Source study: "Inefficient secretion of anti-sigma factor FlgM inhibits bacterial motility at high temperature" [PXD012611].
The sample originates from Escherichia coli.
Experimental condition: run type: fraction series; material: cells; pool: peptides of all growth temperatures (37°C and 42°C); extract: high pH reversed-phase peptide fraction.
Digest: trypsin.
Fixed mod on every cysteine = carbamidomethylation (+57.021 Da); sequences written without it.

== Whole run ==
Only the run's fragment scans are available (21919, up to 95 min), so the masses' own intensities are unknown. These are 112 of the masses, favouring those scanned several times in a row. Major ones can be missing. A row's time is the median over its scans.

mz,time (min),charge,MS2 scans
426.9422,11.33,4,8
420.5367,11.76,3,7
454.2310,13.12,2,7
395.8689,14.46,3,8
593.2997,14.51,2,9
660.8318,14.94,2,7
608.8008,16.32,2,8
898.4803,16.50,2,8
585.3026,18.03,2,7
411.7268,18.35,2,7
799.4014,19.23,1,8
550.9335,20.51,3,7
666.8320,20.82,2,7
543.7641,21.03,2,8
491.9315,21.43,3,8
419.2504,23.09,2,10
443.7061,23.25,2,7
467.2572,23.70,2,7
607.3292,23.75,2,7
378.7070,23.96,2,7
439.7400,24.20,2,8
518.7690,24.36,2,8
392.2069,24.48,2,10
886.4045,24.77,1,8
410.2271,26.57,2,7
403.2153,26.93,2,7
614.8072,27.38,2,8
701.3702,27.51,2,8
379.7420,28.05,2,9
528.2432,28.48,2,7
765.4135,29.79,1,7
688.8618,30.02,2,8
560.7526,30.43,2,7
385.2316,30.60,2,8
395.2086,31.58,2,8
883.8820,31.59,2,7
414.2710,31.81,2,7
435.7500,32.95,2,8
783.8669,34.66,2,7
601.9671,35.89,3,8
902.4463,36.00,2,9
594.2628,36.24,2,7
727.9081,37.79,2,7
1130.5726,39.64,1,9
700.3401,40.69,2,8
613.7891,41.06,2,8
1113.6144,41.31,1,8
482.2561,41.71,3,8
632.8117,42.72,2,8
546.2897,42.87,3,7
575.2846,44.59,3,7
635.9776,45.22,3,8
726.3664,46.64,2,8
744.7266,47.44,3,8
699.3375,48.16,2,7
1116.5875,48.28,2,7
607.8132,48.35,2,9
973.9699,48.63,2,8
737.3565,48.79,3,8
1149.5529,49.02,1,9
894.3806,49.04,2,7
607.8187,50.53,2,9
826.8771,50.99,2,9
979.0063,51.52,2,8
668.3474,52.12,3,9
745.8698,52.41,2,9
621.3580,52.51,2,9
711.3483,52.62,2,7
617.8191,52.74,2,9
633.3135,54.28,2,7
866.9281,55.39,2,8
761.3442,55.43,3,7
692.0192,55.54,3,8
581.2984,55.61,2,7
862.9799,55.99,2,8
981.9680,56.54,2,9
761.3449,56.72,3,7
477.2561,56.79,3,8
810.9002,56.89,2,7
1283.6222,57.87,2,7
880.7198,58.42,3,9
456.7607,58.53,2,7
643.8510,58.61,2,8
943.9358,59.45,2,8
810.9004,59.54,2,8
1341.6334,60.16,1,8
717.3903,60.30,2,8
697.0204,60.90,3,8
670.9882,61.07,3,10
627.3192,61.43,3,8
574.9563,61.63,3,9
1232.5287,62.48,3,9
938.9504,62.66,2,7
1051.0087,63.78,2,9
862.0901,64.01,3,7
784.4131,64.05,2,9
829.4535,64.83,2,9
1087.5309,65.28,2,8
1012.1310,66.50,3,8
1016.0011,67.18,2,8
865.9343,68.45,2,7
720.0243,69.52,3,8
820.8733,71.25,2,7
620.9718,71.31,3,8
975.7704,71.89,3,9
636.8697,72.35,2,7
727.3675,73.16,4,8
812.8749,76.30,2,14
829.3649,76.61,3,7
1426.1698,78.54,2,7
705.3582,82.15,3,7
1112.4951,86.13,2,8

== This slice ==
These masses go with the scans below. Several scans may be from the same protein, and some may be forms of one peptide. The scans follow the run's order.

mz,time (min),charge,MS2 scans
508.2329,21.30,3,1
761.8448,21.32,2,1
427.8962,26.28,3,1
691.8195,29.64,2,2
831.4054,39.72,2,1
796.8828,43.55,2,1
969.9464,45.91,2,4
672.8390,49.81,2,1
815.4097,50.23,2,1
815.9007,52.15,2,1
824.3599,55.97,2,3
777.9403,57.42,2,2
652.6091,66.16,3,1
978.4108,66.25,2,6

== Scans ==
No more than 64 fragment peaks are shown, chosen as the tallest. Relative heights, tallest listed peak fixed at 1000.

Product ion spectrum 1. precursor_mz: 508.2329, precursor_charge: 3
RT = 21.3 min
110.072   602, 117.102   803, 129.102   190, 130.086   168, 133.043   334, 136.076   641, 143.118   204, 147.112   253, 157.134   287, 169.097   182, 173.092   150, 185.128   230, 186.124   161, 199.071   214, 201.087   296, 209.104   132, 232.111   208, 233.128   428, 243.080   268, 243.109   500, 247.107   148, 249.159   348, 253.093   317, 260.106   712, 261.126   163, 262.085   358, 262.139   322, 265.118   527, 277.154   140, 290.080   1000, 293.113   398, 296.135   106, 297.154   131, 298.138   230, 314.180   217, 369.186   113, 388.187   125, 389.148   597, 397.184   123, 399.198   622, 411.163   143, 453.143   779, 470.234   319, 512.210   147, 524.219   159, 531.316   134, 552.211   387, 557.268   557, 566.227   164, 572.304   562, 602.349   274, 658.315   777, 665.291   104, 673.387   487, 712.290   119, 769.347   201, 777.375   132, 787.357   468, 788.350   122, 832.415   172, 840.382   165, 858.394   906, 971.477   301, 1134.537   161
Interpreted peaks: y1 = 147.11, y2 = 262.14, y3 = 399.20, y4 = 470.23, y5 = 557.27, y6 = 658.32, y7 = 787.36, y8 = 858.39, y9 = 971.48, y10 = 1134.54, b2 = 260.11, b3 = 389.15, b4 = 552.21, b5 = 665.29, y1-18 = 129.10, y1-17 = 130.09, y7-18 = 769.35, y8-18 = 840.38, a2 = 232.11, a4 = 524.22, int. IA-28 = 157.13, int. AE-28 = 173.09, int. IA = 185.13, int. AE = 201.09, int. AH = 209.10, int. YI-28 = 249.16, int. HD = 253.09, int. CE-28 = 262.09, int. EY-28 = 265.12, int. YI = 277.15, int. CE = 290.08, int. EY = 293.11, int. SAH = 296.14, int. TSAH = 397.18, int. SAHD = 411.16, int. CEY = 453.14, int. CEYI = 566.23, H immonium = 110.07, C(cam) immonium = 133.04, Y immonium = 136.08
Candidate peptides:
1. VCEYIAETSAHDK: almost certain, 99%

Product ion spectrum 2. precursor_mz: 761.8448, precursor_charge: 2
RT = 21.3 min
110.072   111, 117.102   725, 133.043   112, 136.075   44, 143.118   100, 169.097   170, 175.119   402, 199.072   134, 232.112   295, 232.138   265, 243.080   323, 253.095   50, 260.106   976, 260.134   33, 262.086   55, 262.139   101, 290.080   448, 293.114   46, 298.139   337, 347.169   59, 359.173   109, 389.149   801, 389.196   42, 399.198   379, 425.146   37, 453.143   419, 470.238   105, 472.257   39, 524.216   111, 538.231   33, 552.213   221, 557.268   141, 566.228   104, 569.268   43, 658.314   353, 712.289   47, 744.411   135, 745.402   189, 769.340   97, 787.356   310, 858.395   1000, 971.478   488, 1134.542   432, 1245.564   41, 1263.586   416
Same neutral mass as scan 1, at another charge and at about the same time. The peaks in common include that scan's y3, y4, y5, y6, y7, y8, y9 and y10.
Interpreted peaks: y2 = 262.14, y3 = 399.20, y4 = 470.24, y5 = 557.27, y6 = 658.31, y7 = 787.36, y8 = 858.40, y9 = 971.48, y10 = 1134.54, y11 = 1263.59, b2 = 260.11, b3 = 389.15, b4 = 552.21, y7-18 = 769.34, y11-18 = 1245.56, a2 = 232.11, a4 = 524.22, int. HD = 253.10, int. CE-28 = 262.09, int. CE = 290.08, int. EY = 293.11, int. CEY = 453.14, int. CEYI = 566.23, H immonium = 110.07, C(cam) immonium = 133.04, Y immonium = 136.08
Candidate peptides:
1. VCEYIAETSAHDK: almost certain, 99%

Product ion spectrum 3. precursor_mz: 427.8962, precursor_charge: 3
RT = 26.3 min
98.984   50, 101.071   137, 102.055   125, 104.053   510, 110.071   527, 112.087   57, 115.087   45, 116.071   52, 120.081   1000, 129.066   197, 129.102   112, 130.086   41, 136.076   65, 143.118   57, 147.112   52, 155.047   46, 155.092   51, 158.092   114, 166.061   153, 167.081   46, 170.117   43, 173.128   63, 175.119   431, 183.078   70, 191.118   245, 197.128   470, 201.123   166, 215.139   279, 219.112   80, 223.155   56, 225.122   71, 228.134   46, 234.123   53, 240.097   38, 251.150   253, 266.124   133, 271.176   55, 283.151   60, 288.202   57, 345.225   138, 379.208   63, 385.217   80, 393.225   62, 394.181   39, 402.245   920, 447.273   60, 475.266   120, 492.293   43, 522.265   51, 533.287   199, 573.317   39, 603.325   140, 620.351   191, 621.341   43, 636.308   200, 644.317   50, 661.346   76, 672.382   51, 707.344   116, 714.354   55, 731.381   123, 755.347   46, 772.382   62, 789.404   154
Interpreted peaks: y1 = 175.12, y2 = 288.20, y3 = 345.23, y4 = 402.25, y5 = 533.29, y6 = 661.35, y7 = 789.40, b5 = 621.34, y1-17 = 158.09, y2-17 = 271.18, y4-17 = 385.22, y6-17 = 644.32, y7-17 = 772.38, b2-18 = 225.12, b4-18 = 475.27, b5-18 = 603.33, b6-18 = 731.38, a1 = 102.06, a2 = 215.14, int. IH-28 = 223.16, int. GGL = 228.13, int. IH = 251.15, int. HQ = 266.12, int. IHQ = 379.21, int. HQQ = 394.18, int. IIHQ = 492.29, Q immonium = 101.07, M immonium = 104.05, H immonium = 110.07, R-17 immonium = 112.09
Candidate peptides:
1. EIIHQQMGGLR: almost certain, 99%

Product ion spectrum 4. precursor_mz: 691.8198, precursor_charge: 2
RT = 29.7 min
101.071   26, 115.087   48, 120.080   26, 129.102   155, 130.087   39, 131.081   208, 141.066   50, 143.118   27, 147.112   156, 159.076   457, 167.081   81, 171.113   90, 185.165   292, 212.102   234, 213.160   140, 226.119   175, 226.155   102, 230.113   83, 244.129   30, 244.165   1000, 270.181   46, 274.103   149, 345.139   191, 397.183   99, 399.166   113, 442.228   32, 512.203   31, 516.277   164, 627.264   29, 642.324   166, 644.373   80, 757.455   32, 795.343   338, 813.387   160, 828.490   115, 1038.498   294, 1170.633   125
Interpreted peaks: y1 = 147.11, y2 = 244.17, y5 = 642.32, y7 = 813.39, y9 = 1038.50, b2 = 159.08, b3 = 230.11, b4 = 345.14, y1-18 = 129.10, y1-17 = 130.09, y2-18 = 226.16, b2-18 = 141.07, b3-18 = 212.10, a2 = 131.08, int. PQ = 226.12, int. SAD = 274.10, int. PQGN = 397.18, int. PWD = 399.17, Q immonium = 101.07
Candidate peptides:
1. ASADPQGNPWDPK: almost certain, 99%

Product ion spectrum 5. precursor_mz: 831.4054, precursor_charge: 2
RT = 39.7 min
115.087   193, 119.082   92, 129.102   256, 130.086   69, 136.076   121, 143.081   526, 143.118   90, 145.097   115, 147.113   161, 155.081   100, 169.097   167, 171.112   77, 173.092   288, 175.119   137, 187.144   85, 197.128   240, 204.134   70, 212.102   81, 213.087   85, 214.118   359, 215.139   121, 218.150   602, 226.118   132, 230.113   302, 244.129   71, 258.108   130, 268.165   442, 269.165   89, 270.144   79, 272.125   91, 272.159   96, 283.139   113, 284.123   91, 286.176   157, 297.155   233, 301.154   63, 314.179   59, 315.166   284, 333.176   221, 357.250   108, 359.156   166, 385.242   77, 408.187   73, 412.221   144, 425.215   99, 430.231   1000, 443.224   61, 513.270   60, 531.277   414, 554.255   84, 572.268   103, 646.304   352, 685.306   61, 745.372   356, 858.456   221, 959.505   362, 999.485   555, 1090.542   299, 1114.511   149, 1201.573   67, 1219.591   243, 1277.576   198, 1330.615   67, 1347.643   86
Interpreted peaks: y1 = 147.11, y2 = 218.15, y3 = 333.18, y4 = 430.23, y5 = 531.28, y6 = 646.30, y7 = 745.37, y8 = 858.46, y9 = 959.51, y10 = 1090.54, y11 = 1219.59, y12 = 1347.64, b2 = 143.08, b3 = 214.12, b4 = 315.17, b5 = 443.22, b6 = 572.27, y1-18 = 129.10, y1-17 = 130.09, y4-18 = 412.22, y5-18 = 513.27, y11-18 = 1201.57, y12-17 = 1330.62, b4-18 = 297.16, b5-18 = 425.22, b6-18 = 554.26, b10-17 = 999.49, b11-17 = 1114.51, a2 = 115.09, int. AT-28 = 145.10, int. AT-18 = 155.08, int. AT = 173.09, int. TL-28 = 187.14, int. TL-18 = 197.13, int. TQ-18 = 212.10, int. PN[Deamidated] = 213.09, int. TL = 215.14, int. AAT-18 = 226.12, int. TQ = 230.11, int. AAT = 244.13, int. QE = 258.11, int. PN[Deamidated]A = 284.12, int. TQE = 359.16
Candidate peptides:
1. AAATQEMTLVDTPN[Deamidated]AK: almost certain, 99%

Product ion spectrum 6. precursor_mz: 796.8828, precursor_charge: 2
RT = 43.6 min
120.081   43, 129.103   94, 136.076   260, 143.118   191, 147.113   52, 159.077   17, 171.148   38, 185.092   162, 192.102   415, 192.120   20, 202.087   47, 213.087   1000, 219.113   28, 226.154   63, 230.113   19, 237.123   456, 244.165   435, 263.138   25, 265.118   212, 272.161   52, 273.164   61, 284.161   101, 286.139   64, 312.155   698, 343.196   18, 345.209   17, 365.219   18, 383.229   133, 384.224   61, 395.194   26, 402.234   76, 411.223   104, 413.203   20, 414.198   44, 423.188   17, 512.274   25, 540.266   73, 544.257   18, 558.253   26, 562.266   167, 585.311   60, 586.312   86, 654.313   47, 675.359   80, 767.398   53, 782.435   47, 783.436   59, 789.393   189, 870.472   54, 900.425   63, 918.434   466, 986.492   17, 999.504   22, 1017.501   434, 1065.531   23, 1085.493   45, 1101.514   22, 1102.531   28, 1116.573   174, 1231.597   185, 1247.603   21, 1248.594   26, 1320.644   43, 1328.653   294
Interpreted peaks: y1 = 147.11, y2 = 244.17, y3 = 345.21, y4 = 402.23, y5 = 562.27, y7 = 789.39, y9 = 1017.50, y10 = 1116.57, y11 = 1231.60, y12 = 1328.65, b2 = 265.12, y1-18 = 129.10, y2-18 = 226.15, y4-18 = 384.22, y5-18 = 544.26, b5-18 = 558.25, a2 = 237.12, int. GT = 159.08, int. PD-28 = 185.09, int. PD = 213.09, int. PDV = 312.16, int. PDVV = 411.22, int. TPDV = 413.20, int. PDVVE = 540.27, int. PDVVEN = 654.31, Y immonium = 136.08
Candidate peptides:
1. YTPDVVENICGTPK: almost certain, 99%

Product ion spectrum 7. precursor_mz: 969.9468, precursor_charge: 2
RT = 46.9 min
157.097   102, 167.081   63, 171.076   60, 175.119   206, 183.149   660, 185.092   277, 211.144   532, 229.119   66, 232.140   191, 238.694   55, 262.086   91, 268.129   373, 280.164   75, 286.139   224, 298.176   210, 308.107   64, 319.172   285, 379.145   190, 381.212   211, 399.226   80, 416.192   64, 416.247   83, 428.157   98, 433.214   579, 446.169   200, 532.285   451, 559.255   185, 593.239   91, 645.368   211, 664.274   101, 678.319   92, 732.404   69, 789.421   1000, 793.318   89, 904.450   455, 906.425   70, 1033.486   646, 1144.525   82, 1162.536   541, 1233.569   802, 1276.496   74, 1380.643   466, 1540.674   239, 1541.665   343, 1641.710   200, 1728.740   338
Interpreted peaks: y1 = 175.12, y2 = 232.14, y3 = 319.17, y4 = 433.21, y5 = 532.29, y6 = 645.37, y7 = 732.40, y8 = 789.42, y9 = 904.45, y10 = 1033.49, y11 = 1162.54, y12 = 1233.57, y13 = 1380.64, y14 = 1540.67, y15 = 1641.71, y16 = 1728.74, b2 = 211.14, b3 = 298.18, b4 = 399.23, b5 = 559.26, y4-17 = 416.19, y11-18 = 1144.53, b3-18 = 280.16, b4-18 = 381.21, b12-18 = 1276.50, a2 = 183.15, int. PS-28 = 157.10, int. PS-18 = 167.08, int. PS = 185.09, int. TC = 262.09, int. PST-18 = 268.13, int. PST = 286.14, int. CF = 308.11, int. CFA = 379.15, int. PSTC = 446.17, int. PSTCF = 593.24, int. PSTCFA = 664.27, y14 isotope = 1541.67
Candidate peptides:
1. LPSTCFAEEN[Deamidated]GSIVNSGR: almost certain, 99%

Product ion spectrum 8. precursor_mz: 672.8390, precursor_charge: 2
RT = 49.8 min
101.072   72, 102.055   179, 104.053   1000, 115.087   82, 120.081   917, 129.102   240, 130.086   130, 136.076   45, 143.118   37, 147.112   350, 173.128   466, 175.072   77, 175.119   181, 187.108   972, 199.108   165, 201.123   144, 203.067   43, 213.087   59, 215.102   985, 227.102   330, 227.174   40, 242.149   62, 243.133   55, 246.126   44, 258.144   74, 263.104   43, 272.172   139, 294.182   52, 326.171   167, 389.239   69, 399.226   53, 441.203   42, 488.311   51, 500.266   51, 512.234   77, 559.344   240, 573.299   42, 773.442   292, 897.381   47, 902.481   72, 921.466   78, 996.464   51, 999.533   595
Interpreted peaks: -
Candidate peptides: unknown

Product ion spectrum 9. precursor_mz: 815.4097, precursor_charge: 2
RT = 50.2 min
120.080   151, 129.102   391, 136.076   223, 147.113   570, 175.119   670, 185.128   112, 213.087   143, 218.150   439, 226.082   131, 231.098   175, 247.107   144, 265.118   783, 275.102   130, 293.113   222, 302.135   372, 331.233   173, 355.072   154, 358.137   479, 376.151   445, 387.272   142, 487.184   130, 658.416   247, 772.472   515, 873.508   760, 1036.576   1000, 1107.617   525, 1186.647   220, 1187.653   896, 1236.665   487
Interpreted peaks: y1 = 175.12, y3 = 387.27, y6 = 658.42, y7 = 772.47, y8 = 873.51, y9 = 1036.58, y10 = 1107.62, y11 = 1236.67, b2 = 293.11, b2-18 = 275.10, b3-18 = 376.15, a2 = 265.12, int. TE-18 = 213.09, int. TE = 231.10, int. TEA = 302.14, Y immonium = 136.08
Candidate peptides:
1. EYTEAYTNASLIVR: almost certain, 99%

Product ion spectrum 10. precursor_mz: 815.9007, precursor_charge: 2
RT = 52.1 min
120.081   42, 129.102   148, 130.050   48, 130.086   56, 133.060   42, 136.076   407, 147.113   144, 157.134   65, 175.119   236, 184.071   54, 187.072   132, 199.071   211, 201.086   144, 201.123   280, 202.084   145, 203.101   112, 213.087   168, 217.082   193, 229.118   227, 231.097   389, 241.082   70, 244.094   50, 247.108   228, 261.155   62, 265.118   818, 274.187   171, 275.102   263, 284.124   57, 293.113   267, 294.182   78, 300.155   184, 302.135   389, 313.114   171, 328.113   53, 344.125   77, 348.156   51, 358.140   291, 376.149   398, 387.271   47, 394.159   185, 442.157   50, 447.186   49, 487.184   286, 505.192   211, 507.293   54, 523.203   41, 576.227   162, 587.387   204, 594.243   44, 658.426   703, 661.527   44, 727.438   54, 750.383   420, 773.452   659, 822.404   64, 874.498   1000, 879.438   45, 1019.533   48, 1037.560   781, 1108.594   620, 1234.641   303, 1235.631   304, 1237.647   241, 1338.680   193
Against scan 9, the neutral mass is about 0.98 Da heavier. The peaks in common include that scan's b2, y1, y3 and y6. Moved by the same mass: scan 9's y7 to 773.45, y8 to 874.50, y9 to 1037.56, y10 to 1108.59, y11 to 1237.65.
Interpreted peaks: y1 = 175.12, y2 = 274.19, y3 = 387.27, y5 = 587.39, y6 = 658.43, y7 = 773.45, y8 = 874.50, y9 = 1037.56, y10 = 1108.59, y11 = 1237.65, y12 = 1338.68, b2 = 293.11, b3 = 394.16, b4 = 523.20, b5 = 594.24, b2-18 = 275.10, b3-18 = 376.15, b4-18 = 505.19, b5-18 = 576.23, a2 = 265.12, int. N[Deamidated]A = 187.07, int. TN[Deamidated]-18 = 199.07, int. EA = 201.09, int. SL = 201.12, int. TE-28 = 203.10, int. TE-18 = 213.09, int. TN[Deamidated] = 217.08, int. TE = 231.10, int. TEA-18 = 284.12, int. TEA = 302.14, Y immonium = 136.08
Candidate peptides:
1. EYTEAYTN[Deamidated]ASLIVR: almost certain, 99%

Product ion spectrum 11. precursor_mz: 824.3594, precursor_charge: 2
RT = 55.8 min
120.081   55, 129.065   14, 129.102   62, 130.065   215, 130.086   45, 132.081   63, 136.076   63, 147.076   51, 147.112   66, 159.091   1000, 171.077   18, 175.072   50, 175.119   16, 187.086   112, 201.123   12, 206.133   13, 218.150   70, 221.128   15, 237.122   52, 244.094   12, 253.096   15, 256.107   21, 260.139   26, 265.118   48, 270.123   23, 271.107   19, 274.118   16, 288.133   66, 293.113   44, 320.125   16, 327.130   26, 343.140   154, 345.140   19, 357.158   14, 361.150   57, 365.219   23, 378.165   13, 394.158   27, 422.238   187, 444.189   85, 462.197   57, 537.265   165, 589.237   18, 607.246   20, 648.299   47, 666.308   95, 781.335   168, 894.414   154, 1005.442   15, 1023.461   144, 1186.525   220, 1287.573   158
Interpreted peaks: y1 = 147.11, y2 = 218.15, y3 = 365.22, y4 = 422.24, y5 = 537.27, y6 = 666.31, y7 = 781.34, y8 = 894.41, y9 = 1023.46, y10 = 1186.53, y11 = 1287.57, b2 = 175.07, b3 = 361.15, b4 = 462.20, y1-18 = 129.10, y1-17 = 130.09, y2-17 = 201.12, y6-18 = 648.30, y9-18 = 1005.44, b3-18 = 343.14, b4-18 = 444.19, b5-18 = 607.25, a2 = 147.08, int. TY-28 = 237.12, int. SW-18 = 256.11, int. WT-28 = 260.14, int. TY = 265.12, int. WT-18 = 270.12, int. SW = 274.12, int. WT = 288.13, int. YE = 293.11, int. N[Deamidated]GF = 320.13, int. TYE = 394.16, F immonium = 120.08, Y immonium = 136.08, W immonium = 159.09
Candidate peptides:
1. SSWTYELDEN[Deamidated]GFAK: almost certain, 99%

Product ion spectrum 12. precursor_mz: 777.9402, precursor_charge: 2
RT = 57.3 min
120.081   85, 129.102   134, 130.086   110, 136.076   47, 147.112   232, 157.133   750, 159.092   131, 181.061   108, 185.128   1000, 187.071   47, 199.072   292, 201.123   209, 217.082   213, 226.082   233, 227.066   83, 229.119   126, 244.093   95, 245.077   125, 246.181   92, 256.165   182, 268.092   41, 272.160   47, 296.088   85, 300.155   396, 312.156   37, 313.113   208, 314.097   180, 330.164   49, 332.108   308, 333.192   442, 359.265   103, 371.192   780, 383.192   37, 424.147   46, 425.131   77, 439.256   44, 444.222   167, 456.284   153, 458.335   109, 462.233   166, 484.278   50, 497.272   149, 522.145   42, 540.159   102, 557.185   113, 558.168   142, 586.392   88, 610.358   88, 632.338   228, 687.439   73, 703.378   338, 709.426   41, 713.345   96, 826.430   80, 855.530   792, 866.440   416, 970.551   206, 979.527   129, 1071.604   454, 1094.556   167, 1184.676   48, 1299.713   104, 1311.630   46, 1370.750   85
Interpreted peaks: y1 = 147.11, y2 = 246.18, y3 = 359.27, y4 = 458.34, y6 = 586.39, y7 = 687.44, y9 = 855.53, y10 = 970.55, y11 = 1071.60, y12 = 1184.68, y13 = 1299.71, y14 = 1370.75, b2 = 185.13, b3 = 256.17, b4 = 371.19, b5 = 484.28, y1-18 = 129.10, y1-17 = 130.09, a2 = 157.13, a5 = 456.28, int. AD = 187.07, int. TD-18 = 199.07, int. DI-28 = 201.12, int. TD = 217.08, int. DI = 229.12, int. LAD = 300.16, int. DIT-18 = 312.16, int. DIT = 330.16, int. PATGAV = 497.27
Candidate peptides:
1. ALADITDPATGAVIVK: almost certain, 99%
Likely interfering peptide: ENSEDIYAGIEWK (2+, m/z 777.36): b2 = 244.09, y2 = 333.19, y3 = 462.23, y5 = 632.34, y6 = 703.38, y7 = 866.44, y8 = 979.53, y9 = 1094.56

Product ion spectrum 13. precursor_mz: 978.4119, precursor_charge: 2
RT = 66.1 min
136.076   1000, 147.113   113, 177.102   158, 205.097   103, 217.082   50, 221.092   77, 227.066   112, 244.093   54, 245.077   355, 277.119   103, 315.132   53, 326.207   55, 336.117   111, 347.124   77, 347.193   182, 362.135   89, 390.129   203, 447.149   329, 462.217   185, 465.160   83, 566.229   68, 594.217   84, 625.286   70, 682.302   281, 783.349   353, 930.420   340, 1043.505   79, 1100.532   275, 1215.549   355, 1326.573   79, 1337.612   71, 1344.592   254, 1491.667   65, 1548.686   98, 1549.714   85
Interpreted peaks: y1 = 147.11, y3 = 347.19, y4 = 462.22, y5 = 625.29, y6 = 682.30, y7 = 783.35, y8 = 930.42, y9 = 1043.51, y10 = 1100.53, y11 = 1215.55, y12 = 1344.59, y13 = 1491.67, y14 = 1548.69, b2 = 245.08, b4 = 465.16, y12-18 = 1326.57, b2-18 = 227.07, b3-18 = 390.13, b4-18 = 447.15, b5-18 = 594.22, a2 = 217.08, int. GF-28 = 177.10, int. GF = 205.10, int. YG = 221.09, int. FE = 277.12, int. DYG = 336.12, Y immonium = 136.08
Candidate peptides:
1. EDYGFEDGLFTGYDAEK: almost certain, 99%

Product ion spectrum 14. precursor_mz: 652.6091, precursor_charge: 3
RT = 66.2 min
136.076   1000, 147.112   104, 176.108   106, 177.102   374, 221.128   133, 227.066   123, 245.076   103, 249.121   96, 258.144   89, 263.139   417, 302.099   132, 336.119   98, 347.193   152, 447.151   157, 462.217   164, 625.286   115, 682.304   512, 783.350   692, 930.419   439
Same neutral mass as scan 13, in a different charge state and at about the same time. Recurring here: that scan's b2, y1, y3, y4, y5, y6, y7 and y8.
Interpreted peaks: y1 = 147.11, y3 = 347.19, y4 = 462.22, y5 = 625.29, y6 = 682.30, y7 = 783.35, y8 = 930.42, b2 = 245.08, y2-18 = 258.14, b2-18 = 227.07, b4-18 = 447.15, int. FT-28 = 221.13, int. FT = 249.12, int. EDG = 302.10, int. DYG = 336.12, Y immonium = 136.08
Candidate peptides:
1. EDYGFEDGLFTGYDAEK: almost certain, 99%

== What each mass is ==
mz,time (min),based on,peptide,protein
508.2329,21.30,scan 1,VCEYIAETSAHDK,fdoG
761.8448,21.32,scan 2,VCEYIAETSAHDK,fdoG
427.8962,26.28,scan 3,EIIHQQMGGLR,guaB
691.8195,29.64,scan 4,ASADPQGNPWDPK,fdoG
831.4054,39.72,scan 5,AAATQEMTLVDTPN[Deamidated]AK,proS
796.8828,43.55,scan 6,YTPDVVENICGTPK,fdoG (or a close relative)
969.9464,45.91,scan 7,LPSTCFAEEN[Deamidated]GSIVNSGR,fdoG
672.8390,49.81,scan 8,unknown,-
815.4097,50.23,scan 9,EYTEAYTNASLIVR,fdoG
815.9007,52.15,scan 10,EYTEAYTN[Deamidated]ASLIVR,fdoG
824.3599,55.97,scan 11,SSWTYELDEN[Deamidated]GFAK,fdoG
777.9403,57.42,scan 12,ALADITDPATGAVIVK,fdoG
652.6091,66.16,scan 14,EDYGFEDGLFTGYDAEK,fdoG
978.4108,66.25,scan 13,EDYGFEDGLFTGYDAEK,fdoG

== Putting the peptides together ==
- Scans 1, 2, 4, 6, 7, 9, 10, 11, 12, 13 and 14: 8 peptides of Formate dehydrogenase-O major subunit (fdoG, P32176). These scans cover residues 300-330, 336-349, 371-384, 390-402, 614-631, 701-716 and 783-795 of its 1016 residues. 1 of the peptides could also come from a close relative.